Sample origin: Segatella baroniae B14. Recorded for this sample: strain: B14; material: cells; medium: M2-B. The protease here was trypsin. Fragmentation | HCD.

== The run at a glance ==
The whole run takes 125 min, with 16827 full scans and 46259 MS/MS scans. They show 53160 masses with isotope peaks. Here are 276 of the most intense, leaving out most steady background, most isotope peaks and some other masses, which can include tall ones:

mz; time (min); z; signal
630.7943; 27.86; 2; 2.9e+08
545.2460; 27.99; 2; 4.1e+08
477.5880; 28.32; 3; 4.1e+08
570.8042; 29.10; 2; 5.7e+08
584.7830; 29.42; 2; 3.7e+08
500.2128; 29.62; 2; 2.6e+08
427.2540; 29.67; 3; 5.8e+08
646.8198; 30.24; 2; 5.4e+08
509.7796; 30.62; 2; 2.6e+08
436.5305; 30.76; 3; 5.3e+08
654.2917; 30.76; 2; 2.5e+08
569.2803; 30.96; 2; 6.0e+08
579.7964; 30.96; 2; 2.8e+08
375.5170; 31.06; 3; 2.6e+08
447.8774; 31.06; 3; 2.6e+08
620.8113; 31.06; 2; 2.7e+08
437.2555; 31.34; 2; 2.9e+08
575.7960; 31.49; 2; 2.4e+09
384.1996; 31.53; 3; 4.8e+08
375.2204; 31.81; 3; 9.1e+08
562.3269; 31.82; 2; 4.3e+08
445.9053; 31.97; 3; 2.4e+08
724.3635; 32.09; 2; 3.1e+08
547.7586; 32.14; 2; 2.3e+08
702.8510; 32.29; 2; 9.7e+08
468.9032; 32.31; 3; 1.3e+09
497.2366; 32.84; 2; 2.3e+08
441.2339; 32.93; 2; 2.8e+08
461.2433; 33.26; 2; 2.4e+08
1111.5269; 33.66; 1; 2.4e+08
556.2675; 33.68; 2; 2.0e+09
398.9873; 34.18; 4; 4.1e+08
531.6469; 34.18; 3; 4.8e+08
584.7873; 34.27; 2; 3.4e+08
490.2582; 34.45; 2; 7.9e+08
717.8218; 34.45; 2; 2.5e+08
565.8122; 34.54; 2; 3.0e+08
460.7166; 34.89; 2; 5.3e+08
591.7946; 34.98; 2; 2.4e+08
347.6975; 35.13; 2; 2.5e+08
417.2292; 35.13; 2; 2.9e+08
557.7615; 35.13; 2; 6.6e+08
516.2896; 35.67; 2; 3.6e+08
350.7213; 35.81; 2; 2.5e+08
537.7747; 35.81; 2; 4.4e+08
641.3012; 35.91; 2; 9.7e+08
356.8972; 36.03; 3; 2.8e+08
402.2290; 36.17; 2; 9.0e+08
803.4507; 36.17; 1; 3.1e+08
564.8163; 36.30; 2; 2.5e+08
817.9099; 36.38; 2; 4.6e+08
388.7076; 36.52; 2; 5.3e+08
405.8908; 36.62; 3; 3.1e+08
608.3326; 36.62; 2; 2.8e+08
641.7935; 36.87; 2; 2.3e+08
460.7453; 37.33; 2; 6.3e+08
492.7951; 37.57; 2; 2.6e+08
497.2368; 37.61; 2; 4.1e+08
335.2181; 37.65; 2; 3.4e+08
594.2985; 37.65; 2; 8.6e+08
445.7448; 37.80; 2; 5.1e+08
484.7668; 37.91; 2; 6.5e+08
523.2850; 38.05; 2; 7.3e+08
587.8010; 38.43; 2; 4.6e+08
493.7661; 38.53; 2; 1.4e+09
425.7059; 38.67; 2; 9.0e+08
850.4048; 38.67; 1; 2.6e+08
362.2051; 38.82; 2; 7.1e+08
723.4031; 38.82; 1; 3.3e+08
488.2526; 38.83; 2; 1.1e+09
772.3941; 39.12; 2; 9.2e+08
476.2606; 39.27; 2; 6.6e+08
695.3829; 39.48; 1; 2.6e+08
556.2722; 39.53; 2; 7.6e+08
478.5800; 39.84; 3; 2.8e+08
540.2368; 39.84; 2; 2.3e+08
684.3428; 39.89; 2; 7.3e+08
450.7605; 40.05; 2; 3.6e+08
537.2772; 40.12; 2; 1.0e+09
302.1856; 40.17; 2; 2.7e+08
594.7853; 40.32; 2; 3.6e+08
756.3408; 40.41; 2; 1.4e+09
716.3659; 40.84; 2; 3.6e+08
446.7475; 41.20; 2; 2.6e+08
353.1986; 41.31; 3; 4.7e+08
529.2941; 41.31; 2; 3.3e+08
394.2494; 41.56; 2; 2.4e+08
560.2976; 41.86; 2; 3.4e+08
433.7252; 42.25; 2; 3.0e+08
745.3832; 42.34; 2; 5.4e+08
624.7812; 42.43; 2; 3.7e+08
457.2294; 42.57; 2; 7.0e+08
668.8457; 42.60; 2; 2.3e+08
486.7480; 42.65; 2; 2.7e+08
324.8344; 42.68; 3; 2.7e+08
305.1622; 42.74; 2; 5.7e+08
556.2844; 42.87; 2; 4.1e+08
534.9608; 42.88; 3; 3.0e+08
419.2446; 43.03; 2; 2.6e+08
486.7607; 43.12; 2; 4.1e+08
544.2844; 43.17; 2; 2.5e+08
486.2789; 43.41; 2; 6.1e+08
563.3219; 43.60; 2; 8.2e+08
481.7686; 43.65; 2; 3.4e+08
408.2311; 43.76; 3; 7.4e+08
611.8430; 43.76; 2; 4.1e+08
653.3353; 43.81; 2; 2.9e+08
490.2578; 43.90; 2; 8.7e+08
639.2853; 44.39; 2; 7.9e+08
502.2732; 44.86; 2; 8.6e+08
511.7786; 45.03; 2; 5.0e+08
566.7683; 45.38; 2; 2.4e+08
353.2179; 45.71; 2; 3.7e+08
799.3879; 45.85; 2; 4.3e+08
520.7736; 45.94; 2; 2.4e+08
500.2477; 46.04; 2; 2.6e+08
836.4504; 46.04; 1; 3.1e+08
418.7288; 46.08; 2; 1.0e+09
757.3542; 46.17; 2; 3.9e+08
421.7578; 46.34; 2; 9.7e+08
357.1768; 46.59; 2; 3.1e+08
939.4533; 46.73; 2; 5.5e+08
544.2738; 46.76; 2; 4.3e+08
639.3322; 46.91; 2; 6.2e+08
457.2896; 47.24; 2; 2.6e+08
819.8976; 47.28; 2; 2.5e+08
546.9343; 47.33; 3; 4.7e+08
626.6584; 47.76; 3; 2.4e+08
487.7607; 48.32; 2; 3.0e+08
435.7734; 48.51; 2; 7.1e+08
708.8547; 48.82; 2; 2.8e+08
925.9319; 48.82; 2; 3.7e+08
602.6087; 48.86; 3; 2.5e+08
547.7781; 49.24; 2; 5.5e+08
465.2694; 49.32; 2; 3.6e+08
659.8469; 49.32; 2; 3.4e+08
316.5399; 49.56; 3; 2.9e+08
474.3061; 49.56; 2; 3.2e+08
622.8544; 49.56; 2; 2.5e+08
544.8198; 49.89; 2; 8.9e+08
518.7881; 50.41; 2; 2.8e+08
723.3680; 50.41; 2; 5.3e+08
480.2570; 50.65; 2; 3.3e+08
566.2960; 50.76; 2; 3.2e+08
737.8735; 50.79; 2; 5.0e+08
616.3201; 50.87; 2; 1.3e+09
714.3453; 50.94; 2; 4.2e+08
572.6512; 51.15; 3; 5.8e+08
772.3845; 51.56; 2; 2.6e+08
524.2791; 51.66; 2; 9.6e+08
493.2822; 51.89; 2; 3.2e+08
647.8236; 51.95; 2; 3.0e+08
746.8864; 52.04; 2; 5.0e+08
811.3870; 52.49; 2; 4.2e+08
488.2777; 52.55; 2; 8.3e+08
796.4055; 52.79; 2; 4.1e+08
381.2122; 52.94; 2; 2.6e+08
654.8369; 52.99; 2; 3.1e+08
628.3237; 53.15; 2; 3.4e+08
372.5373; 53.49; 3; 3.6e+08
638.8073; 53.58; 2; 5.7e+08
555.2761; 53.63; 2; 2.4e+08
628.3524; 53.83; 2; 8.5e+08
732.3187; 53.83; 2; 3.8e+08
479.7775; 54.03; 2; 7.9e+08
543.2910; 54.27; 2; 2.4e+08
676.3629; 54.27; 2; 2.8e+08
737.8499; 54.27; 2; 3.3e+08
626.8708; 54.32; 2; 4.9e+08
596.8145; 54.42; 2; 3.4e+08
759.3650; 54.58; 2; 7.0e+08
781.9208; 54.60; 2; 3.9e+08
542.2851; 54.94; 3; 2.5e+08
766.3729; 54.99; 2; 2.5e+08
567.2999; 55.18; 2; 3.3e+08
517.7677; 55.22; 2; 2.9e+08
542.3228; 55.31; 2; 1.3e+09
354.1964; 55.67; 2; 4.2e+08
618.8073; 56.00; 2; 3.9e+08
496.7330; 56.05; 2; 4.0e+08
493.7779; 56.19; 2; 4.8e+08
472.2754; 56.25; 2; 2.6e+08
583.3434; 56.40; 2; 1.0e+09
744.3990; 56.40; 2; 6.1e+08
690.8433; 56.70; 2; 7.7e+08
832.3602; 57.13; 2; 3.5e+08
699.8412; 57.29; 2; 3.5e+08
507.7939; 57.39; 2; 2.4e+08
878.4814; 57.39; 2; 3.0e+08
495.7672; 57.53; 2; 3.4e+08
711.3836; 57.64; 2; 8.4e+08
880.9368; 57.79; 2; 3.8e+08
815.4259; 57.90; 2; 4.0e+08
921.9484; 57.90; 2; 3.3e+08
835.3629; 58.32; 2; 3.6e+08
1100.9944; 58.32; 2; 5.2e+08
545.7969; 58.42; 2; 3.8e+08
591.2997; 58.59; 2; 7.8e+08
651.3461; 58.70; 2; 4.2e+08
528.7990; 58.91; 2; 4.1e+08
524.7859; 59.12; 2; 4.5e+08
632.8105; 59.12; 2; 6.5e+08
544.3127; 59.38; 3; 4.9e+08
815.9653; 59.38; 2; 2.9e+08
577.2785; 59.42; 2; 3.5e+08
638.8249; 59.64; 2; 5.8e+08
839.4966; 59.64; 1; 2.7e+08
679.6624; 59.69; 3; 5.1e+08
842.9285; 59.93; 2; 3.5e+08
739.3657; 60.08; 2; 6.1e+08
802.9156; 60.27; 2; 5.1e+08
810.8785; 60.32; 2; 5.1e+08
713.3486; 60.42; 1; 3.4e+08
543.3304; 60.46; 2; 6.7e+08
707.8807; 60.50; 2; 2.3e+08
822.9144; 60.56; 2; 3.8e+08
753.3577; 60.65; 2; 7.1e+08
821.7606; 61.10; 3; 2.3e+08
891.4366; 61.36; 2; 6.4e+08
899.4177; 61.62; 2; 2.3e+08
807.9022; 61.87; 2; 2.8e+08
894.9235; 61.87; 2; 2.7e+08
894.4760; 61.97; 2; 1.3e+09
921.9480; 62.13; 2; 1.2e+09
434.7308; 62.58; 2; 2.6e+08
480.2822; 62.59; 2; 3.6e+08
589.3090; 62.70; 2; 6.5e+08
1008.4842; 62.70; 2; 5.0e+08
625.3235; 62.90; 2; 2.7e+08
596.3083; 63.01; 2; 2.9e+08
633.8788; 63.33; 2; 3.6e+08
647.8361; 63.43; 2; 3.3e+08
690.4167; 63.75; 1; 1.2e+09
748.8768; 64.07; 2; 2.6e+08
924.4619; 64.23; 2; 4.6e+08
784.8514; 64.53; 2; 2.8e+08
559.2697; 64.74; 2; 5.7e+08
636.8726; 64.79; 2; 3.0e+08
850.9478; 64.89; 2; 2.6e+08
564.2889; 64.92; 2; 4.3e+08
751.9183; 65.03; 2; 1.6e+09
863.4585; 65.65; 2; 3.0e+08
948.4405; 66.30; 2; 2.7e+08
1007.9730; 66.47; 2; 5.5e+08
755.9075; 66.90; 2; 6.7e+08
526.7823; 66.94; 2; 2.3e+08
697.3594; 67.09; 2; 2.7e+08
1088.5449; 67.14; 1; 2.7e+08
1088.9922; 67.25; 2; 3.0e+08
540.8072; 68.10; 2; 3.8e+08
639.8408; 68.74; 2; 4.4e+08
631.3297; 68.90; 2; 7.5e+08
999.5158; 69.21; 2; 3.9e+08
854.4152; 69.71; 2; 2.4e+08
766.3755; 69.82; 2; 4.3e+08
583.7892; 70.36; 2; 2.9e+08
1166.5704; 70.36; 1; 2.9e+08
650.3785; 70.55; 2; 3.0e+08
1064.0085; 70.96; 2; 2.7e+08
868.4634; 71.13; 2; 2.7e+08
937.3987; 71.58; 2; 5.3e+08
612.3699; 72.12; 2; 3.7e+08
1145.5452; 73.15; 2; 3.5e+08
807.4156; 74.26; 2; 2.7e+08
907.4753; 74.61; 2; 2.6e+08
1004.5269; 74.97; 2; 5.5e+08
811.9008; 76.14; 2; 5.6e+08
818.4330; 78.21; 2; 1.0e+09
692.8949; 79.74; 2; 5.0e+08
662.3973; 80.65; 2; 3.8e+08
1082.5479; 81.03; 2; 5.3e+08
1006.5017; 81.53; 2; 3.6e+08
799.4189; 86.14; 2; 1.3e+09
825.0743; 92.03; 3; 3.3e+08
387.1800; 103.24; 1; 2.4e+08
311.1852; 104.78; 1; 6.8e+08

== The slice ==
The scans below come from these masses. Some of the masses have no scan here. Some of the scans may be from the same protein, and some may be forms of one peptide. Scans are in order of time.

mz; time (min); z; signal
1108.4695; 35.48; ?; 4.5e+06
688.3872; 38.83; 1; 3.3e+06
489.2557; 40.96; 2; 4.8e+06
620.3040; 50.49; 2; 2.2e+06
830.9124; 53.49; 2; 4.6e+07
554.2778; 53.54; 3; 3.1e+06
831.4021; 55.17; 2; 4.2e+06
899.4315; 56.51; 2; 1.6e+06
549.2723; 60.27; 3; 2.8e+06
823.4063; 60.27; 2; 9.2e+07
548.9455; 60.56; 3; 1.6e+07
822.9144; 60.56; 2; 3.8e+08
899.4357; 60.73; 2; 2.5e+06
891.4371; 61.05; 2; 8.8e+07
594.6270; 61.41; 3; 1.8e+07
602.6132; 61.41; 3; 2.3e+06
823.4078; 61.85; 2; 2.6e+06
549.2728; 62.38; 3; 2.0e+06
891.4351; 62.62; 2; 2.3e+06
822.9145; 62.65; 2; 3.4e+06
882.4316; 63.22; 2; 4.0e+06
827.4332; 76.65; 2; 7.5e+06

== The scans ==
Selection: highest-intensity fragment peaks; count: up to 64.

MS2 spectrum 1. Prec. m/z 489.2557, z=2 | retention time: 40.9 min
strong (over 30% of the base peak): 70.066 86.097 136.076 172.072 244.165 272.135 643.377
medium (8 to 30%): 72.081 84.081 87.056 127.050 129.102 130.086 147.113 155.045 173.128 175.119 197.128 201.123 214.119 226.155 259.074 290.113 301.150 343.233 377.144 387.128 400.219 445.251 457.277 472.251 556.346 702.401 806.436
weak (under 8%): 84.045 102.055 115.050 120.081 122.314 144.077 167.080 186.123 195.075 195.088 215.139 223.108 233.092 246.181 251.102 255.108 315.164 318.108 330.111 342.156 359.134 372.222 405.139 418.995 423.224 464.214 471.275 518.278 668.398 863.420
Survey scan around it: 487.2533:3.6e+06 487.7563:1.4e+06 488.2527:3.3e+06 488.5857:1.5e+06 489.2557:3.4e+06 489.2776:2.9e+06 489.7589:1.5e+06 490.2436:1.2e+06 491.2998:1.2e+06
Fragment annotation:
  147.11 y1 +K
  244.17 y2 +P
  343.23 y3 +V
  457.28 y4 +N
  556.35 y5 +V
  643.38 y6 +S
  806.44 y7 +Y
  172.07 b2 +GN
  129.10 y1-H2O
  130.09 y1-NH3
  226.16 y2-H2O
  155.05 b2-NH3
  318.11 b3-NH3
  405.14 b4-NH3
  144.08 a2
  186.12 int VN-CO
  197.13 int VP
  214.12 int VN
  223.11 int YS-CO
  233.09 int YS-H2O
  251.10 int YS
  301.15 int SVN
  400.22 int SVNV
  464.21 int NYSV
  70.07 Imm-P
  72.08 Imm-V
  84.08 Imm-K-NH3
  87.06 Imm-N
  136.08 Imm-Y
Candidate peptides:
  GNYSVNVPK [high, 99%]
Protein: Outer membrane protein (PBR_0332, D8DXY3, Segatella baroniae)

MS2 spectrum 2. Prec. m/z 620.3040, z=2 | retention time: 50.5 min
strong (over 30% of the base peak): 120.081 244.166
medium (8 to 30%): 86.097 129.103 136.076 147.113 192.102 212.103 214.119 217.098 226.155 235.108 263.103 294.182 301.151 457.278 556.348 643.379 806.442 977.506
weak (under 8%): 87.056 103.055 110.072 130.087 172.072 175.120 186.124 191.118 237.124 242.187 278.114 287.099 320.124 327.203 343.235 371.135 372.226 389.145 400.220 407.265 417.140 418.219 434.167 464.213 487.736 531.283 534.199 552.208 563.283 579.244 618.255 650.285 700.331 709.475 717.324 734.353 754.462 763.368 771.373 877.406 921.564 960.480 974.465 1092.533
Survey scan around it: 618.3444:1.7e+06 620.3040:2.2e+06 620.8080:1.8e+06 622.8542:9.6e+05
Against scan 1, this peptide measures about 262.10 Da heavier. The peaks in common include scan 1's y1, y2, y3, y4, y5, y6 and y7. Shifted by that mass: that scan's b2 to 434.17 (b4 here).
Fragment annotation:
  147.11 y1 +K
  244.17 y2 +P
  343.24 y3 +V
  457.28 y4 +N
  556.35 y5 +V
  643.38 y6 +S
  806.44 y7 +Y
  977.51 y9 +GN
  1092.53 y10 +D
  263.10 b2 +FD
  320.12 b3 +G
  434.17 b4 +N
  129.10 y1-H2O
  130.09 y1-NH3
  226.16 y2-H2O
  960.48 y9-NH3
  417.14 b4-NH3
  235.11 a2
  172.07 int GN
  186.12 int VN-CO
  214.12 int VN
  278.11 int NY
  287.10 int DGN
  301.15 int SVN
  400.22 int SVNV
  464.21 int NYSV
  87.06 Imm-N
  120.08 Imm-F
  136.08 Imm-Y
Candidate peptides:
  FDGNYSVNVPK [high, 99%]
Protein: Outer membrane protein (PBR_0332, D8DXY3, Segatella baroniae)

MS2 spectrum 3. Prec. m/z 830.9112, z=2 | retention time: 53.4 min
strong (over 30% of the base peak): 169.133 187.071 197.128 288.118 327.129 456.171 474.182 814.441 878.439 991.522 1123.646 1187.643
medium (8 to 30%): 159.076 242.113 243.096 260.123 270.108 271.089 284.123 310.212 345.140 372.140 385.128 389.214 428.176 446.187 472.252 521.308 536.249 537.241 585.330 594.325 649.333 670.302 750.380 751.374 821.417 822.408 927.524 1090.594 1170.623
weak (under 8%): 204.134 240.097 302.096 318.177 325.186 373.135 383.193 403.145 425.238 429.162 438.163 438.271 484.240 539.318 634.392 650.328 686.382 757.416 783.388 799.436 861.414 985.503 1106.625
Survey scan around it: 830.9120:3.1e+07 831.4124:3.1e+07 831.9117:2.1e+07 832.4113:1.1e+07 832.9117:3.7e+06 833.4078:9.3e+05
Fragment annotation:
  204.13 y2 +GK
  318.18 y3 +N
  389.21 y4 +A
  536.25 y5 +M[Oxidation]
  649.33 y6 +I
  750.38 y7 +T
  821.42 y8 +A
  878.44 y9 +G
  991.52 y10 +I
  1090.59 y11 +V
  1187.64 y12 +P
  594.33 y12 2+
  187.07 b2 +DA
  288.12 b3 +T
  345.14 b4 +G
  474.18 b5 +E
  670.30 b7 +PV
  783.39 b8 +I
  472.25 y5-CH4SO
  686.38 y7-CH4SO
  757.42 y8-CH4SO
  814.44 y9-CH4SO
  861.41 y9-NH3
  927.52 y10-CH4SO
  1123.65 y12-CH4SO
  1170.62 y12-NH3
  650.33 y13-NH3 2+
  270.11 b3-H2O
  327.13 b4-H2O
  456.17 b5-H2O
  159.08 a2
  260.12 a3
  446.19 a5
  169.13 int PV-CO
  197.13 int PV
  284.12 int GEP
  310.21 int PVI
  383.19 int GEPV
  438.27 int PVIGA
  539.32 int PVIGAT
Candidate peptides:
  DATGEPVIGATIM[Oxidation]ANGK [high, 99%]
Protein: Outer membrane protein (PBR_0332, D8DXY3, Segatella baroniae)

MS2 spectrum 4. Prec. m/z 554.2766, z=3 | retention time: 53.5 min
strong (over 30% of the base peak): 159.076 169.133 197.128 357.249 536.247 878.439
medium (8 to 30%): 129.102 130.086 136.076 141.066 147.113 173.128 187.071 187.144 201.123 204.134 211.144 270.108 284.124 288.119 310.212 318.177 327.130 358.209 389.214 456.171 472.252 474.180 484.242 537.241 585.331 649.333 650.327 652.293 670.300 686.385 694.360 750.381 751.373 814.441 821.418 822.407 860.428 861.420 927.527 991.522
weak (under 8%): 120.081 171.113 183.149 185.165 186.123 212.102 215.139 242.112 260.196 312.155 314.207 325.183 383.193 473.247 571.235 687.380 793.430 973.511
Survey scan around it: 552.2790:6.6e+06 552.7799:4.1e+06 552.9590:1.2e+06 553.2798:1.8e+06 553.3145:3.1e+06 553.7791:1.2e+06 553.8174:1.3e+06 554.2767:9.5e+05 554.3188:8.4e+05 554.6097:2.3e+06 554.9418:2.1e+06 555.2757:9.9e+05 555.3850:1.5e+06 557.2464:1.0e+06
The same neutral mass as scan 3, in a different charge state and at about the same time. Recurring here: that scan's y3, y4, y5, y6, y7, y8, y9 and y10.
Fragment annotation:
  147.11 y1 +K
  204.13 y2 +G
  318.18 y3 +N
  389.21 y4 +A
  536.25 y5 +M[Oxidation]
  649.33 y6 +I
  750.38 y7 +T
  821.42 y8 +A
  878.44 y9 +G
  991.52 y10 +I
  187.07 b2 +DA
  288.12 b3 +T
  474.18 b5 +GE
  571.24 b6 +P
  670.30 b7 +V
  129.10 y1-H2O
  130.09 y1-NH3
  186.12 y2-H2O
  472.25 y5-CH4SO
  585.33 y6-CH4SO
  686.39 y7-CH4SO
  814.44 y9-CH4SO
  860.43 y9-H2O
  861.42 y9-NH3
  927.53 y10-CH4SO
  973.51 y10-H2O
  650.33 y13-NH3 2+
  270.11 b3-H2O
  327.13 b4-H2O
  456.17 b5-H2O
  652.29 b7-H2O
  159.08 a2
  169.13 int PV-CO
  171.11 int IG
  187.14 int TI-CO
  197.13 int PV
  215.14 int TI
  284.12 int GEP
  310.21 int PVI
  383.19 int GEPV
Candidate peptides:
  DATGEPVIGATIM[Oxidation]ANGK [high, 99%]
Protein: Outer membrane protein (PBR_0332, D8DXY3, Segatella baroniae)

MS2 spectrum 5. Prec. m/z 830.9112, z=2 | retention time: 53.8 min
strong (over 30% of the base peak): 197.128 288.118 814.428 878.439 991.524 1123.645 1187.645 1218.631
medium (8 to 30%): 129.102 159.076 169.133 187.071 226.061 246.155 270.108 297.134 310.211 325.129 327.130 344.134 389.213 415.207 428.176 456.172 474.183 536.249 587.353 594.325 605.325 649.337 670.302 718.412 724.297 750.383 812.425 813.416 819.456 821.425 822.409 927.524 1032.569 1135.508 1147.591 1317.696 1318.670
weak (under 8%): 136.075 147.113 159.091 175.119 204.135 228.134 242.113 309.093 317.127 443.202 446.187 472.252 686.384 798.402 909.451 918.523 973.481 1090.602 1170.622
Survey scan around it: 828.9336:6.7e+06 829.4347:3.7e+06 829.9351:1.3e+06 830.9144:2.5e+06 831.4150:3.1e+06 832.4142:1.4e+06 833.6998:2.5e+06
Same precursor as scan 3 and at about the same time. Recurring here: that scan's y5, y6, y7, y8, y9, y10, y12 and y12 2+.
Fragment annotation:
  147.11 y1 +K
  204.14 y2 +G
  389.21 y4 +AN
  536.25 y5 +M[Oxidation]
  649.34 y6 +I
  750.38 y7 +T
  821.43 y8 +A
  878.44 y9 +G
  991.52 y10 +I
  1187.65 y12 +PV
  594.33 y12 2+
  187.07 b2 +DA
  288.12 b3 +T
  474.18 b5 +GE
  670.30 b7 +PV
  129.10 y1-H2O
  472.25 y5-CH4SO
  686.38 y7-CH4SO
  927.52 y10-CH4SO
  1123.65 y12-CH4SO
  1170.62 y12-NH3
  270.11 b3-H2O
  327.13 b4-H2O
  456.17 b5-H2O
  159.08 a2
  446.19 a5
  169.13 int PV-CO
  197.13 int PV
  310.21 int PVI
Candidate peptides:
  DATGEPVIGATIM[Oxidation]ANGK [high, 99%]
Protein: Outer membrane protein (PBR_0332, D8DXY3, Segatella baroniae)

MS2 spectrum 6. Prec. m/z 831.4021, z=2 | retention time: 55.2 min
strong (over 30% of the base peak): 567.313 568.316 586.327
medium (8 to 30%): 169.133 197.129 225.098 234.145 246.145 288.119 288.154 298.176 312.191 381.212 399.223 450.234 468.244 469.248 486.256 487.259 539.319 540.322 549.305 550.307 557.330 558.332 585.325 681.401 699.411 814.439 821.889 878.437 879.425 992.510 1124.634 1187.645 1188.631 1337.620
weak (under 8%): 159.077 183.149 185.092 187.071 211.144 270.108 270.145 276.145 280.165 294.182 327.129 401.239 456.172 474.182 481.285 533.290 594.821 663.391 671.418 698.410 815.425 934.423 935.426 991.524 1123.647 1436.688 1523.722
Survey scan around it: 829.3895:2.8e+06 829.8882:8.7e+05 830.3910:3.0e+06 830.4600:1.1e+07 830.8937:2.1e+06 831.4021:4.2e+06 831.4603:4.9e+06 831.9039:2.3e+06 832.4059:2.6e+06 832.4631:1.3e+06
Relative to scan 4, this peptide measures about 0.98 Da heavier. Recurring here: scan 4's b2, b3 and b5. Moved by the same mass: scan 4's y9 to 879.43, y10 to 992.51.
Fragment annotation:
  879.43 y9
  992.51 y10 +I
  1188.63 y12 +PV
  594.82 y12 2+
  187.07 b2 +DA
  288.12 b3 +T
  474.18 b5 +GE
  815.43 y9-CH4SO
  1124.63 y12-CH4SO
  270.11 b3-H2O
  327.13 b4-H2O
  456.17 b5-H2O
  159.08 a2
Candidate peptides:
  DATGEPVIGATIM[Oxidation]AN[Deamidated]GK [low, 55%]
  something unlisted [low, 45%]
Protein: Outer membrane protein (PBR_0332, D8DXY3, Segatella baroniae), if the peptide is right

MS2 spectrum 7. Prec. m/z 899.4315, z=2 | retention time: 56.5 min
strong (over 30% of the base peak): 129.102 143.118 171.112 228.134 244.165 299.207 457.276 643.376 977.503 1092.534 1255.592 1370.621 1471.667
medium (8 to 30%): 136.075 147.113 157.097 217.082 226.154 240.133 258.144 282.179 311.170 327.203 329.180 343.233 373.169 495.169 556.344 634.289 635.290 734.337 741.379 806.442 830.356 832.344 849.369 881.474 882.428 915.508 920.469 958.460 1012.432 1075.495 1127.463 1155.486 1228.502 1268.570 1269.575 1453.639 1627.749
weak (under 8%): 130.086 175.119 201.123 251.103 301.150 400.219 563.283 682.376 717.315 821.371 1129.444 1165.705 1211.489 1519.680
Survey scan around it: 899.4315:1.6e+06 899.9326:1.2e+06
Fragment annotation: nothing assigned
Candidate peptides: no peptide assigned

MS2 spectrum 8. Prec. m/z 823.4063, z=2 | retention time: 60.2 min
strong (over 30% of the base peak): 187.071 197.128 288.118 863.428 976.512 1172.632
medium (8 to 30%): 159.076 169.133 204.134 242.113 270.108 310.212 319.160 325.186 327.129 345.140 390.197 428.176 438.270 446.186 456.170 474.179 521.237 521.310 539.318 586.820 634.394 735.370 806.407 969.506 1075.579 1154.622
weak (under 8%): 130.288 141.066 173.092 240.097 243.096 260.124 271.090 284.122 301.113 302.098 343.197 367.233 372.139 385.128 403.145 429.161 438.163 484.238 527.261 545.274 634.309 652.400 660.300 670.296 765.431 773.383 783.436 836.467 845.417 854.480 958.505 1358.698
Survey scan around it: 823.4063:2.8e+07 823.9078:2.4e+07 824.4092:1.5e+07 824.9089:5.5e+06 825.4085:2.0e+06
Against scan 3, this peptide measures about 15.01 Da lighter. Recurring here: that scan's b2, b3, b4, b5, b7 and y2. Moved by the same mass: that scan's y5 to 521.24, y7 to 735.37, y8 to 806.41, y9 to 863.43, y10 to 976.51.
Fragment annotation:
  204.13 y2 +GK
  319.16 y3 +N[Deamidated]
  390.20 y4 +A
  521.24 y5 +M
  735.37 y7 +TI
  806.41 y8 +A
  863.43 y9 +G
  976.51 y10 +I
  1075.58 y11 +V
  1172.63 y12 +P
  586.82 y12 2+
  1358.70 y14 +GE
  187.07 b2 +DA
  288.12 b3 +T
  345.14 b4 +G
  474.18 b5 +E
  670.30 b7 +PV
  845.42 y9-H2O
  958.51 y10-H2O
  1154.62 y12-H2O
  270.11 b3-H2O
  327.13 b4-H2O
  456.17 b5-H2O
  159.08 a2
  260.12 a3
  446.19 a5
  169.13 int PV-CO
  173.09 int AT
  197.13 int PV
  284.12 int GEP
  310.21 int PVI
  343.20 int IGAT
  367.23 int PVIG
  438.27 int PVIGA
  539.32 int PVIGAT
Candidate peptides:
  DATGEPVIGATIMAN[Deamidated]GK [high, 99%]
Protein: Outer membrane protein (PBR_0332, D8DXY3, Segatella baroniae)

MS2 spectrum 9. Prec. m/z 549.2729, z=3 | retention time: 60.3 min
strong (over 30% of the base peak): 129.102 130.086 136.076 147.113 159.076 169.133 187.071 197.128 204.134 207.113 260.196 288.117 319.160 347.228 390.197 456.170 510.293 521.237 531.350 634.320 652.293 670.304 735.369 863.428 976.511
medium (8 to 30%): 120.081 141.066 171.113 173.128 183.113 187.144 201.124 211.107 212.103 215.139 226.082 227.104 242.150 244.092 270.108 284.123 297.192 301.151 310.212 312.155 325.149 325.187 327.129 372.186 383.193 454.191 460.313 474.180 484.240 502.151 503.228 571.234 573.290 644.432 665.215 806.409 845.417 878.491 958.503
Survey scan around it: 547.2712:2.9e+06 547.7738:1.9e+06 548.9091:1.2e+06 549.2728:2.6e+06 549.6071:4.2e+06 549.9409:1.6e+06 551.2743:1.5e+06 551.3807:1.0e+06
The same neutral mass as scan 8, at another charge and at about the same time. Shared peaks include scan 8's y2, y3, y4, y5, y7, y8, y9 and y10.
Fragment annotation:
  147.11 y1 +K
  204.13 y2 +G
  319.16 y3 +N[Deamidated]
  390.20 y4 +A
  521.24 y5 +M
  634.32 y6 +I
  735.37 y7 +T
  806.41 y8 +A
  863.43 y9 +G
  976.51 y10 +I
  187.07 b2 +DA
  288.12 b3 +T
  474.18 b5 +GE
  571.23 b6 +P
  670.30 b7 +V
  129.10 y1-H2O
  130.09 y1-NH3
  301.15 y3-H2O
  372.19 y4-H2O
  845.42 y9-H2O
  958.50 y10-H2O
  270.11 b3-H2O
  327.13 b4-H2O
  456.17 b5-H2O
  652.29 b7-H2O
  159.08 a2
  169.13 int PV-CO
  171.11 int IG
  187.14 int TI-CO
  197.13 int PV
  215.14 int TI
  227.10 int EP
  242.15 int IGA
  244.09 int AN[Deamidated]G
  284.12 int GEP
  310.21 int PVI
  383.19 int GEPV
Candidate peptides:
  DATGEPVIGATIMAN[Deamidated]GK [high, 99%]
Protein: Outer membrane protein (PBR_0332, D8DXY3, Segatella baroniae)

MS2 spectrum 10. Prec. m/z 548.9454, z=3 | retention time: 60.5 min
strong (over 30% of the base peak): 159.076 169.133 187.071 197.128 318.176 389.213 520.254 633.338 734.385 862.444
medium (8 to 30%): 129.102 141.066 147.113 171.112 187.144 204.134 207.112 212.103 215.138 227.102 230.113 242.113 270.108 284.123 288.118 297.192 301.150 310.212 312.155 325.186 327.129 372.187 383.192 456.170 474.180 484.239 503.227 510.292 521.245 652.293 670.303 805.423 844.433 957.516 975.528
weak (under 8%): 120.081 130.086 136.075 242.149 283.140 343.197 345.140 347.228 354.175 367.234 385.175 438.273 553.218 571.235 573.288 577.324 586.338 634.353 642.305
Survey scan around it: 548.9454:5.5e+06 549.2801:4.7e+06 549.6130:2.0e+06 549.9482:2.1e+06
Against scan 9, the neutral mass is about 0.98 Da lighter. The peaks in common include scan 9's b2, b3, b5, b6, b7, y1 and y2. Moved by the same mass: that scan's y3 to 318.18, y4 to 389.21, y5 to 520.25, y6 to 633.34, y7 to 734.39.
Fragment annotation:
  147.11 y1 +K
  204.13 y2 +G
  318.18 y3 +N
  389.21 y4 +A
  520.25 y5 +M
  633.34 y6 +I
  734.39 y7 +T
  805.42 y8 +A
  862.44 y9 +G
  975.53 y10 +I
  187.07 b2 +DA
  288.12 b3 +T
  345.14 b4 +G
  474.18 b5 +E
  571.24 b6 +P
  670.30 b7 +V
  129.10 y1-H2O
  130.09 y1-NH3
  301.15 y3-NH3
  372.19 y4-NH3
  503.23 y5-NH3
  844.43 y9-H2O
  957.52 y10-H2O
  577.32 y12-H2O 2+
  270.11 b3-H2O
  327.13 b4-H2O
  456.17 b5-H2O
  652.29 b7-H2O
  159.08 a2
  642.31 a7
  169.13 int PV-CO
  171.11 int IG
  187.14 int TI-CO
  197.13 int PV
  212.10 int ATG-H2O
  215.14 int TI
  227.10 int EP
  230.11 int ATG
  242.15 int IGA
  284.12 int GEP
  310.21 int PVI
  343.20 int IGAT
  367.23 int PVIG
  383.19 int GEPV
  438.27 int PVIGA
Candidate peptides:
  DATGEPVIGATIMANGK [high, 99%]
Protein: Outer membrane protein (PBR_0332, D8DXY3, Segatella baroniae)

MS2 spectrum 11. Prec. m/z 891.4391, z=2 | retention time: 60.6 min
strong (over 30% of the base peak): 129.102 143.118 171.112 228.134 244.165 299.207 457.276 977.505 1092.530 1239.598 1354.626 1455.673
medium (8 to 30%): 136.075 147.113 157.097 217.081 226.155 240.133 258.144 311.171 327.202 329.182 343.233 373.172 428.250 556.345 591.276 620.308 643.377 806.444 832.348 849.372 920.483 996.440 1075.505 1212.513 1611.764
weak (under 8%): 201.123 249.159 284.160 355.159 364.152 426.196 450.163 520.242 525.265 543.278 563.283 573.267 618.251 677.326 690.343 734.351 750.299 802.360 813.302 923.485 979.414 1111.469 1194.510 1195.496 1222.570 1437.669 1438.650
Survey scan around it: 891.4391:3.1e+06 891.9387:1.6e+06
Relative to scan 2, this peptide measures about 542.27 Da heavier. Shared peaks include scan 2's y2, y3, y4, y5, y6, y7, y9 and y10.
Fragment annotation:
  147.11 y1 +K
  244.17 y2 +P
  343.23 y3 +V
  457.28 y4 +N
  556.35 y5 +V
  643.38 y6 +S
  806.44 y7 +Y
  920.48 y8 +N
  977.51 y9 +G
  1092.53 y10 +D
  1239.60 y11 +F
  620.31 y11 2+
  1354.63 y12 +D
  1455.67 y13 +T
  1611.76 y15 +GV
  171.11 b2 +AV
  228.13 b3 +G
  327.20 b4 +V
  428.25 b5 +T
  543.28 b6 +D
  690.34 b7 +F
  129.10 y1-H2O
  226.16 y2-H2O
  1075.51 y10-NH3
  1222.57 y11-NH3
  1437.67 y13-H2O
  1438.65 y13-NH3
  525.27 b6-H2O
  143.12 a2
  299.21 a4
  157.10 int VG
  201.12 int VT
  217.08 int TD
  240.13 int GVT-H2O
  258.14 int GVT
  311.17 int NVP
  364.15 int TDF
  373.17 int GVTD
  450.16 int DGNY
  136.08 Imm-Y
Candidate peptides:
  AVGVTDFDGNYSVNVPK [high, 99%]
Protein: Outer membrane protein (PBR_0332, D8DXY3, Segatella baroniae)

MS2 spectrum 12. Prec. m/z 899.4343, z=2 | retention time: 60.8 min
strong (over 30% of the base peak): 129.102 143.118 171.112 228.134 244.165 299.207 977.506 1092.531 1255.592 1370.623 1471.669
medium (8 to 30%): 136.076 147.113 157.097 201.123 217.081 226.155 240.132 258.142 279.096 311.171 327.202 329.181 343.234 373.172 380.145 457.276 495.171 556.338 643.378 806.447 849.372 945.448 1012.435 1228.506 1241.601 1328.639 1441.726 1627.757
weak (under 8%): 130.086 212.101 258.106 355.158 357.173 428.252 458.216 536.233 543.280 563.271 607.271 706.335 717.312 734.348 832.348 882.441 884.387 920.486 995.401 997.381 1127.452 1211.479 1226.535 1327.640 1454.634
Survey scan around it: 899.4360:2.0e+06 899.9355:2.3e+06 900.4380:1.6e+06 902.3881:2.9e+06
Fragment annotation: nothing assigned
Candidate peptides: not identified

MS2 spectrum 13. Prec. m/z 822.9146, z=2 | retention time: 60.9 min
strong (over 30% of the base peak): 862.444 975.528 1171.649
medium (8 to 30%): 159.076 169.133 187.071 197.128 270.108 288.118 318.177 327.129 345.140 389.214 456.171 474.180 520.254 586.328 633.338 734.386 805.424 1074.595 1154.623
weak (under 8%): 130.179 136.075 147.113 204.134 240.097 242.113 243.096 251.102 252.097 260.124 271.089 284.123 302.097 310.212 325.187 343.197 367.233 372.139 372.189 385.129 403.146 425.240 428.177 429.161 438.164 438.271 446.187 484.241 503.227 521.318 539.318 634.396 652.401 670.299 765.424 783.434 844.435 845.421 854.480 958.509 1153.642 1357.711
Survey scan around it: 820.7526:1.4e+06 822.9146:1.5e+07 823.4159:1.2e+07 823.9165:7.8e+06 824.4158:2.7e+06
The same neutral mass as scan 10, at another charge and at about the same time. Shared peaks include that scan's y3, y4, y5, y6, y7, y8, y9 and y10.
Fragment annotation:
  147.11 y1 +K
  204.13 y2 +G
  318.18 y3 +N
  389.21 y4 +A
  520.25 y5 +M
  633.34 y6 +I
  734.39 y7 +T
  805.42 y8 +A
  862.44 y9 +G
  975.53 y10 +I
  1074.60 y11 +V
  1171.65 y12 +P
  586.33 y12 2+
  1357.71 y14 +GE
  187.07 b2 +DA
  288.12 b3 +T
  345.14 b4 +G
  474.18 b5 +E
  670.30 b7 +PV
  372.19 y4-NH3
  503.23 y5-NH3
  844.44 y9-H2O
  845.42 y9-NH3
  958.51 y10-NH3
  1153.64 y12-H2O
  1154.62 y12-NH3
  270.11 b3-H2O
  327.13 b4-H2O
  456.17 b5-H2O
  159.08 a2
  260.12 a3
  446.19 a5
  169.13 int PV-CO
  197.13 int PV
  284.12 int GEP
  310.21 int PVI
  343.20 int IGAT
  367.23 int PVIG
  438.27 int PVIGA
  539.32 int PVIGAT
Candidate peptides:
  DATGEPVIGATIMANGK [high, 99%]
Protein: Outer membrane protein (PBR_0332, D8DXY3, Segatella baroniae)

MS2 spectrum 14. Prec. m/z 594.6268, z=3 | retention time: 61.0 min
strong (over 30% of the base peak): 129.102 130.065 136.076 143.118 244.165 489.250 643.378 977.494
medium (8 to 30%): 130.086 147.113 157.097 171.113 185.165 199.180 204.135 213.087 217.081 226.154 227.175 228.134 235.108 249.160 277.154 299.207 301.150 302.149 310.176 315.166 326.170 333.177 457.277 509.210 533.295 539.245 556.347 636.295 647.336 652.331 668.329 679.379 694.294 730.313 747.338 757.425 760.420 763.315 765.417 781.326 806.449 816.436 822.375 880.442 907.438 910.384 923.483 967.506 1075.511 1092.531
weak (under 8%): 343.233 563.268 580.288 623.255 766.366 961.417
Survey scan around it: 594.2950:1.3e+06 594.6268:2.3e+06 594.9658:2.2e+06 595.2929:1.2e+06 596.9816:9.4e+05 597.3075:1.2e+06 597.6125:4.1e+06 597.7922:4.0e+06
Same neutral mass as scan 11, in a different charge state and at about the same time. Recurring here: scan 11's y2, y3, y4, y5, y6, y7, y9 and y10.
Fragment annotation:
  147.11 y1 +K
  244.17 y2 +P
  343.23 y3 +V
  457.28 y4 +N
  556.35 y5 +V
  643.38 y6 +S
  806.45 y7 +Y
  977.49 y9 +GN
  489.25 y9 2+
  1092.53 y10 +D
  171.11 b2 +AV
  228.13 b3 +G
  129.10 y1-H2O
  130.09 y1-NH3
  226.15 y2-H2O
  1075.51 y10-NH3
  143.12 a2
  157.10 int VG
  217.08 int TD
  301.15 int SVN
  136.08 Imm-Y
Candidate peptides:
  AVGVTDFDGNYSVNVPK [high, 99%]
Protein: Outer membrane protein (PBR_0332, D8DXY3, Segatella baroniae)
Likely also present: YINNANGIYLNSIEGK (3+), giving y2 204.14, b2 277.15, y3 333.18, y5 533.30, y6 647.34, b7 747.34, y7 760.42, y8 923.48

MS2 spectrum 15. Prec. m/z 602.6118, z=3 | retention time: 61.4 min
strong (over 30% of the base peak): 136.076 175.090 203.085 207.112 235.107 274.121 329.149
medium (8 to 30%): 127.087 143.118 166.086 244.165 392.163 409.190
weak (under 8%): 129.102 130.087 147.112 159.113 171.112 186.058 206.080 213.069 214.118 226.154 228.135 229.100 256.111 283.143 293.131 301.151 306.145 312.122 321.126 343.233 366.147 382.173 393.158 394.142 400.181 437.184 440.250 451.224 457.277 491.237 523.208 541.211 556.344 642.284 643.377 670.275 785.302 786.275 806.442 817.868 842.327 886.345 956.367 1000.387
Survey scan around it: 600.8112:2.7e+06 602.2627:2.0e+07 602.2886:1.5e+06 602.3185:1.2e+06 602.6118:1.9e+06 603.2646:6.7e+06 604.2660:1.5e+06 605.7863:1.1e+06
Against scan 11, this peptide measures about 23.95 Da heavier. Recurring here: scan 11's b3, y1, y2, y3, y4, y5, y6 and y7.
Fragment annotation:
  147.11 y1 +K
  244.17 y2 +P
  343.23 y3 +V
  457.28 y4 +N
  556.34 y5 +V
  643.38 y6 +S
  806.44 y7 +Y
  171.11 b2 +AV
  228.14 b3 +G
  886.35 b9
  1000.39 b10 +N
  129.10 y1-H2O
  130.09 y1-NH3
  226.15 y2-H2O
  440.25 y4-NH3
  143.12 a2
  301.15 int SVN
  136.08 Imm-Y
Candidate peptides:
  AVGVTDFDGNYSVNVPK, carrying an aluminium ion in place of three protons (+23.958 Da) at an undetermined site [medium, 75%]
  something unlisted [very low, 25%]
Protein: Outer membrane protein (PBR_0332, D8DXY3, Segatella baroniae), if the peptide is right

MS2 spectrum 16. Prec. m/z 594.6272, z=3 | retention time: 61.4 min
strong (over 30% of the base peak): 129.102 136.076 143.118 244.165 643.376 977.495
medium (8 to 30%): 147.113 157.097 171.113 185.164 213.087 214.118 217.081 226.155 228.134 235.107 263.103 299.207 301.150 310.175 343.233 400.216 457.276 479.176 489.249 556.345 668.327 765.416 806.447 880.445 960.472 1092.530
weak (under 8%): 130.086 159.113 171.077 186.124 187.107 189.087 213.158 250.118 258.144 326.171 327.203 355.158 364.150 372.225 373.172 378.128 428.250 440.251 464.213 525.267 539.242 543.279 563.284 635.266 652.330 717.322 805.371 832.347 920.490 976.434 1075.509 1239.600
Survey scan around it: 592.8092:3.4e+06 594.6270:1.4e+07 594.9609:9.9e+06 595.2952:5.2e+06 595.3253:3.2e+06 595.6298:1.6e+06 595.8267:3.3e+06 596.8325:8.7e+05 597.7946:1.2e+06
Same precursor as scan 14 and at about the same time. The peaks in common include scan 14's y2, y3, y4, y5, y6, y7, y9 and y10.
Fragment annotation:
  147.11 y1 +K
  244.17 y2 +P
  343.23 y3 +V
  457.28 y4 +N
  556.35 y5 +V
  643.38 y6 +S
  806.45 y7 +Y
  920.49 y8 +N
  977.50 y9 +G
  1092.53 y10 +D
  1239.60 y11 +F
  171.11 b2 +AV
  228.13 b3 +G
  327.20 b4 +V
  428.25 b5 +T
  543.28 b6 +D
  805.37 b8 +FD
  976.43 b10 +GN
  129.10 y1-H2O
  130.09 y1-NH3
  226.16 y2-H2O
  440.25 y4-NH3
  960.47 y9-NH3
  1075.51 y10-NH3
  525.27 b6-H2O
  143.12 a2
  299.21 a4
  157.10 int VG
  159.11 int SV-CO
  186.12 int VN-CO
  187.11 int SV
  189.09 int TD-CO
  214.12 int VN
  217.08 int TD
  235.11 int DF-CO
  258.14 int GVT
  263.10 int DF
  301.15 int SVN
  364.15 int TDF
  373.17 int GVTD
  378.13 int DFD
  400.22 int SVNV
  464.21 int NYSV
  479.18 int TDFD
  136.08 Imm-Y
Candidate peptides:
  AVGVTDFDGNYSVNVPK [high, 99%]
Protein: Outer membrane protein (PBR_0332, D8DXY3, Segatella baroniae)
Likely also present: IVPDLINDYK (2+), giving b2 213.16, y2 310.18, y4 539.24, y5 652.33, y6 765.42, y7 880.45

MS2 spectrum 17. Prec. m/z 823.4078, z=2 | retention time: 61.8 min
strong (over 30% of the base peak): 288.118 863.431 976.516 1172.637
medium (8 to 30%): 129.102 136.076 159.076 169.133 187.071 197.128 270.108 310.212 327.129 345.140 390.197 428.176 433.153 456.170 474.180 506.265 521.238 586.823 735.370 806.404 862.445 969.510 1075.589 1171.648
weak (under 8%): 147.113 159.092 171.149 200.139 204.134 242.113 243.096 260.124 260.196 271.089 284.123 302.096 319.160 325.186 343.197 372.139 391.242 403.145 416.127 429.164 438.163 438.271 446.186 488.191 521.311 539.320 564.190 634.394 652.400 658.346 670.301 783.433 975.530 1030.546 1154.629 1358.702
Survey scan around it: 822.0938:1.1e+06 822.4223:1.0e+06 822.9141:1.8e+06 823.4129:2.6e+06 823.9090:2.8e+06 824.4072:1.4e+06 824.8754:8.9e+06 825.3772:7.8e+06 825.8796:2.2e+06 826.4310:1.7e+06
Same precursor as scan 8, but 2 min later. Shared peaks include scan 8's y7, y8, y9, y10, y11, y12, y12 2+ and y14.
Fragment annotation:
  147.11 y1 +K
  204.13 y2 +G
  319.16 y3 +N[Deamidated]
  390.20 y4 +A
  521.24 y5 +M
  735.37 y7 +TI
  806.40 y8 +A
  863.43 y9 +G
  976.52 y10 +I
  1075.59 y11 +V
  1172.64 y12 +P
  586.82 y12 2+
  1358.70 y14 +GE
  187.07 b2 +DA
  288.12 b3 +T
  345.14 b4 +G
  474.18 b5 +E
  670.30 b7 +PV
  129.10 y1-H2O
  1154.63 y12-H2O
  270.11 b3-H2O
  327.13 b4-H2O
  456.17 b5-H2O
  159.08 a2
  260.12 a3
  446.19 a5
  169.13 int PV-CO
  197.13 int PV
  284.12 int GEP
  310.21 int PVI
  343.20 int IGAT
  438.27 int PVIGA
  539.32 int PVIGAT
Candidate peptides:
  DATGEPVIGATIMAN[Deamidated]GK [high, 99%]
Protein: Outer membrane protein (PBR_0332, D8DXY3, Segatella baroniae)

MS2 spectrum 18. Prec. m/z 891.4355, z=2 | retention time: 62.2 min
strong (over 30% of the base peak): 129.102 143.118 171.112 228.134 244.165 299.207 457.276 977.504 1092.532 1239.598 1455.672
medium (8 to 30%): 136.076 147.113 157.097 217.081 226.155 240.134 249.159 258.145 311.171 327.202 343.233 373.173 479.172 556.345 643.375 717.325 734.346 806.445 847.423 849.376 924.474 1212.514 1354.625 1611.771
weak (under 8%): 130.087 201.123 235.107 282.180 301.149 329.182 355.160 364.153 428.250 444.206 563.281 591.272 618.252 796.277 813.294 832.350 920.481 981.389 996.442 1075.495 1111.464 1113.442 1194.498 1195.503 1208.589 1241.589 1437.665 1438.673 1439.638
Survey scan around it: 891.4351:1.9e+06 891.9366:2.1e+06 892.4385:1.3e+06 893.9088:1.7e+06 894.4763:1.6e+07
Same neutral mass as scan 14, in a different charge state. Shared peaks include that scan's y2, y3, y4, y5, y6, y7, y9 and y10.
Fragment annotation:
  147.11 y1 +K
  244.17 y2 +P
  343.23 y3 +V
  457.28 y4 +N
  556.35 y5 +V
  643.38 y6 +S
  806.45 y7 +Y
  920.48 y8 +N
  977.50 y9 +G
  1092.53 y10 +D
  1239.60 y11 +F
  1354.63 y12 +D
  1455.67 y13 +T
  1611.77 y15 +GV
  171.11 b2 +AV
  228.13 b3 +G
  327.20 b4 +V
  428.25 b5 +T
  1439.64 b14
  129.10 y1-H2O
  130.09 y1-NH3
  226.16 y2-H2O
  1075.50 y10-NH3
  1437.67 y13-H2O
  143.12 a2
  299.21 a4
  157.10 int VG
  201.12 int VT
  217.08 int TD
  240.13 int GVT-H2O
  258.15 int GVT
  301.15 int SVN
  311.17 int NVP
  373.17 int GVTD
  136.08 Imm-Y
  1438.67 y13-H2O 13C
Candidate peptides:
  AVGVTDFDGNYSVNVPK [high, 99%]
Protein: Outer membrane protein (PBR_0332, D8DXY3, Segatella baroniae)

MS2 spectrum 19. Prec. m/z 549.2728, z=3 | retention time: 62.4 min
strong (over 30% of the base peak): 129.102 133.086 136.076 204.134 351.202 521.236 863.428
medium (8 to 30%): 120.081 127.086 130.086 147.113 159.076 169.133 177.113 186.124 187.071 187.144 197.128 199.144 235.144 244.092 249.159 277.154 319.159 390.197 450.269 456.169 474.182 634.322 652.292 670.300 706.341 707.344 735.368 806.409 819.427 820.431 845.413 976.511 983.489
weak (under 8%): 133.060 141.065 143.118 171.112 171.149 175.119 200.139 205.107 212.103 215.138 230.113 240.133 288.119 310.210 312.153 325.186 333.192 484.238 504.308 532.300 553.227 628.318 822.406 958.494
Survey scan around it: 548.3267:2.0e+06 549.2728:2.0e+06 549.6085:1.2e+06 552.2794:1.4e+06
Same precursor as scan 9, but 2 min later. Recurring here: that scan's y3, y4, y5, y6, y7, y8, y9 and y10.
Fragment annotation:
  147.11 y1 +K
  204.13 y2 +G
  319.16 y3 +N[Deamidated]
  390.20 y4 +A
  521.24 y5 +M
  634.32 y6 +I
  735.37 y7 +T
  806.41 y8 +A
  863.43 y9 +G
  976.51 y10 +I
  187.07 b2 +DA
  288.12 b3 +T
  474.18 b5 +GE
  670.30 b7 +PV
  129.10 y1-H2O
  130.09 y1-NH3
  186.12 y2-H2O
  845.41 y9-H2O
  958.49 y10-H2O
  456.17 b5-H2O
  553.23 b6-H2O
  652.29 b7-H2O
  159.08 a2
  212.10 int ATG-H2O
  230.11 int ATG
  244.09 int AN[Deamidated]G
  310.21 int PVI
Candidate peptides:
  DATGEPVIGATIMAN[Deamidated]GK [high, 99%]
Protein: Outer membrane protein (PBR_0332, D8DXY3, Segatella baroniae)

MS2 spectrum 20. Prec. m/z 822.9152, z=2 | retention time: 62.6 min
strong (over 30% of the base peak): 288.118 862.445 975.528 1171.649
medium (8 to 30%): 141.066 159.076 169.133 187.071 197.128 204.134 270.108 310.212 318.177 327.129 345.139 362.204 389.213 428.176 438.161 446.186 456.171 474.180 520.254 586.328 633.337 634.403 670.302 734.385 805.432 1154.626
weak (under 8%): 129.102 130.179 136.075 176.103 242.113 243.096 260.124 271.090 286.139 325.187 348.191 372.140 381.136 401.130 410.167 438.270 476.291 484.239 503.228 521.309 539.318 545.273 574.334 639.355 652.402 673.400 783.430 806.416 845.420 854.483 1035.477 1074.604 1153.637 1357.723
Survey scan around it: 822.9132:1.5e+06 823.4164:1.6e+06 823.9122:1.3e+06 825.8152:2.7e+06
Same precursor as scan 13, but 2 min later. The peaks in common include that scan's y6, y7, y9, y10, y11, y12, y12 2+ and y14.
Fragment annotation:
  204.13 y2 +GK
  318.18 y3 +N
  389.21 y4 +A
  520.25 y5 +M
  633.34 y6 +I
  734.39 y7 +T
  862.45 y9 +GA
  975.53 y10 +I
  1074.60 y11 +V
  1171.65 y12 +P
  586.33 y12 2+
  1357.72 y14 +GE
  187.07 b2 +DA
  288.12 b3 +T
  345.14 b4 +G
  474.18 b5 +E
  670.30 b7 +PV
  129.10 y1-H2O
  503.23 y5-NH3
  845.42 y9-NH3
  1153.64 y12-H2O
  1154.63 y12-NH3
  270.11 b3-H2O
  327.13 b4-H2O
  456.17 b5-H2O
  159.08 a2
  260.12 a3
  446.19 a5
  169.13 int PV-CO
  197.13 int PV
  310.21 int PVI
  438.27 int PVIGA
  539.32 int PVIGAT
Candidate peptides:
  DATGEPVIGATIMANGK [high, 99%]
Protein: Outer membrane protein (PBR_0332, D8DXY3, Segatella baroniae)

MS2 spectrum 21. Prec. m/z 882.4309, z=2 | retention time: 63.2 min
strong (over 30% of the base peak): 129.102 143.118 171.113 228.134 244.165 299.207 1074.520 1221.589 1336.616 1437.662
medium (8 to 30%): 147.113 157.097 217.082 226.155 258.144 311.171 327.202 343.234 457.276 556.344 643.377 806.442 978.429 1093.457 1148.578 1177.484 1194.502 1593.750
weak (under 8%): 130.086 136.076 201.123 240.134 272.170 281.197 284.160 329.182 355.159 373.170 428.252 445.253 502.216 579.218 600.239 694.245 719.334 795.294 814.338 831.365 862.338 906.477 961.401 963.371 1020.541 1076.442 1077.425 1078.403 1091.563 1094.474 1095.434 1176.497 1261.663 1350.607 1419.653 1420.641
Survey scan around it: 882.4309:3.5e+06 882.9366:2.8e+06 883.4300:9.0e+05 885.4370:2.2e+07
Compared with scan 18, the neutral mass is about 18.01 Da lighter. Recurring here: scan 18's b5, y1, y2, y3, y4, y5, y6 and y7. Shifted by that mass: scan 18's y10 to 1074.52, y11 to 1221.59, y12 to 1336.62, y13 to 1437.66, y15 to 1593.75.
Fragment annotation:
  147.11 y1 +K
  244.17 y2 +P
  343.23 y3 +V
  457.28 y4 +N
  556.34 y5 +V
  643.38 y6 +S
  806.44 y7 +Y
  1074.52 y10 +D[Dehydrated]GN
  1221.59 y11 +F
  1336.62 y12 +D
  1437.66 y13 +T
  719.33 y13 2+
  1593.75 y15 +GV
  171.11 b2 +AV
  228.13 b3 +G
  327.20 b4 +V
  428.25 b5 +T
  129.10 y1-H2O
  130.09 y1-NH3
  226.16 y2-H2O
  1419.65 y13-H2O
  1420.64 y13-NH3
  143.12 a2
  299.21 a4
  157.10 int VG
  201.12 int VT
  217.08 int TD
  240.13 int GVT-H2O
  258.14 int GVT
  311.17 int NVP
  373.17 int GVTD
  136.08 Imm-Y
Candidate peptides:
  AVGVTDFD[Dehydrated]GNYSVNVPK [fairly high, 85%]
  something unlisted [very low, 15%]
Protein: Outer membrane protein (PBR_0332, D8DXY3, Segatella baroniae)

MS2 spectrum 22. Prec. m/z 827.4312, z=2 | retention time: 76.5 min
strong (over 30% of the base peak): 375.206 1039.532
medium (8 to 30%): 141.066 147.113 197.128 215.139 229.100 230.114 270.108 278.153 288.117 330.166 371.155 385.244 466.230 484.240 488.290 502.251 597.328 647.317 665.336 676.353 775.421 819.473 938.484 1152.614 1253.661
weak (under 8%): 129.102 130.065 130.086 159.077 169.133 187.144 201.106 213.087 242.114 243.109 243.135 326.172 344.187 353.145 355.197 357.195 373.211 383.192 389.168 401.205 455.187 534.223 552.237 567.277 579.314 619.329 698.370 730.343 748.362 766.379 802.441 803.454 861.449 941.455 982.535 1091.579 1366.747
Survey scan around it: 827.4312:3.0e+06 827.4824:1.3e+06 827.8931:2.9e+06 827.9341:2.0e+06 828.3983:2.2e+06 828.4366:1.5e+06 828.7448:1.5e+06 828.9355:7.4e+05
Fragment annotation:
  147.11 y1 +K
  278.15 y2 +M
  375.21 y3 +P
  488.29 y4 +I
  619.33 y5 +M
  676.35 y6 +G
  775.42 y7 +V
  938.48 y8 +Y
  1039.53 y9 +T
  1152.61 y10 +I
  1253.66 y11 +T
  1366.75 y12 +L
  159.08 b2 +GT
  288.12 b3 +E
  401.21 b4 +L
  502.25 b5 +T
  129.10 y1-H2O
  130.09 y1-NH3
  357.20 y3-H2O
  141.07 b2-H2O
  270.11 b3-H2O
  383.19 b4-H2O
  484.24 b5-H2O
  597.33 b6-H2O
  698.37 b7-H2O
  373.21 a4
  187.14 int LT-CO
  197.13 int LT-H2O
  201.11 int PM-CO
  215.14 int LT
  229.10 int PM
  243.14 int EL
Candidate peptides:
  GTELTITYVGMIPMK [high, 99%]
Protein: Outer membrane protein (PBR_0332, D8DXY3, Segatella baroniae)

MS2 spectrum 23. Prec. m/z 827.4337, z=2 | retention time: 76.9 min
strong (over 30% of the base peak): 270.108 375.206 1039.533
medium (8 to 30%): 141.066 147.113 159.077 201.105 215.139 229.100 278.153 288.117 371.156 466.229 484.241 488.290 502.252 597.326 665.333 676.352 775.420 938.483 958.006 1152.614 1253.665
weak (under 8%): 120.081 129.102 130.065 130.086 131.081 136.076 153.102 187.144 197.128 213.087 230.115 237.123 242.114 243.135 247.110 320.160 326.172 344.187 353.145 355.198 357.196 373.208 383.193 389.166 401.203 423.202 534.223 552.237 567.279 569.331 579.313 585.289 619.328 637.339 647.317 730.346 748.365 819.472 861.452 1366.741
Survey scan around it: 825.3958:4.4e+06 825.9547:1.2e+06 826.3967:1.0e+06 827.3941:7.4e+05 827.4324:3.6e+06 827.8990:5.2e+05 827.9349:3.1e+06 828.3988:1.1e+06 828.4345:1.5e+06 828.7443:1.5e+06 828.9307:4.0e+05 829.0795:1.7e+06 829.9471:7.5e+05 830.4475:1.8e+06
Same precursor as scan 22 and at about the same time. The peaks in common include that scan's y5, y6, y7, y8, y9, y10, y11 and y12.
Fragment annotation:
  147.11 y1 +K
  278.15 y2 +M
  375.21 y3 +P
  488.29 y4 +I
  619.33 y5 +M
  676.35 y6 +G
  775.42 y7 +V
  938.48 y8 +Y
  1039.53 y9 +T
  1152.61 y10 +I
  1253.67 y11 +T
  1366.74 y12 +L
  159.08 b2 +GT
  288.12 b3 +E
  401.20 b4 +L
  502.25 b5 +T
  129.10 y1-H2O
  130.09 y1-NH3
  357.20 y3-H2O
  141.07 b2-H2O
  270.11 b3-H2O
  383.19 b4-H2O
  484.24 b5-H2O
  597.33 b6-H2O
  131.08 a2
  373.21 a4
  187.14 int LT-CO
  197.13 int LT-H2O
  201.11 int PM-CO
  215.14 int LT
  229.10 int PM
  243.14 int EL
  320.16 int YVG
  136.08 Imm-Y
Candidate peptides:
  GTELTITYVGMIPMK [high, 99%]
Protein: Outer membrane protein (PBR_0332, D8DXY3, Segatella baroniae)

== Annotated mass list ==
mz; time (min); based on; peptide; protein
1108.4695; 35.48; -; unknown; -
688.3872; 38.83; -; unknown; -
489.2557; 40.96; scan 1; GNYSVNVPK; Outer membrane protein (D8DXY3)
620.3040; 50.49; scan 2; FDGNYSVNVPK; Outer membrane protein (D8DXY3)
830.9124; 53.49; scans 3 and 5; DATGEPVIGATIM[Oxidation]ANGK; Outer membrane protein (D8DXY3)
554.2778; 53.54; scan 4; DATGEPVIGATIM[Oxidation]ANGK; Outer membrane protein (D8DXY3)
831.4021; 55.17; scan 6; DATGEPVIGATIM[Oxidation]AN[Deamidated]GK (uncertain); Outer membrane protein (D8DXY3), if the peptide is right
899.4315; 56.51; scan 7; unknown; -
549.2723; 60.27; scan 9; DATGEPVIGATIMAN[Deamidated]GK; Outer membrane protein (D8DXY3)
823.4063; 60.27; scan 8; DATGEPVIGATIMAN[Deamidated]GK; Outer membrane protein (D8DXY3)
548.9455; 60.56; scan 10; DATGEPVIGATIMANGK; Outer membrane protein (D8DXY3)
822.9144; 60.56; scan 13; DATGEPVIGATIMANGK; Outer membrane protein (D8DXY3)
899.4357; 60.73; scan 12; unknown; -
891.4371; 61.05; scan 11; AVGVTDFDGNYSVNVPK; Outer membrane protein (D8DXY3)
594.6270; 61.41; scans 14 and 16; AVGVTDFDGNYSVNVPK; Outer membrane protein (D8DXY3)
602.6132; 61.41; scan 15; AVGVTDFDGNYSVNVPK with an aluminium ion in place of three protons (+23.958 Da) (unlocalised) (uncertain); Outer membrane protein (D8DXY3), if the peptide is right
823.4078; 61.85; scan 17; DATGEPVIGATIMAN[Deamidated]GK; Outer membrane protein (D8DXY3)
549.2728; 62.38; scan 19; DATGEPVIGATIMAN[Deamidated]GK; Outer membrane protein (D8DXY3)
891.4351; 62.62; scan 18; AVGVTDFDGNYSVNVPK; Outer membrane protein (D8DXY3)
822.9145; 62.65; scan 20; DATGEPVIGATIMANGK; Outer membrane protein (D8DXY3)
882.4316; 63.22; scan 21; AVGVTDFD[Dehydrated]GNYSVNVPK; Outer membrane protein (D8DXY3)
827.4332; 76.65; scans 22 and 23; GTELTITYVGMIPMK; Outer membrane protein (D8DXY3)

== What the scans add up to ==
- Scans 1, 2, 3, 4, 5, 8, 9, 10, 11, 13, 14, 16, 17, 18, 19, 20, 21, 22 and 23: 5 peptides of Outer membrane protein (PBR_0332, D8DXY3, Segatella baroniae). These scans cover residues 38-86 of its 1030 residues. Scans 6 and 15 may belong here too.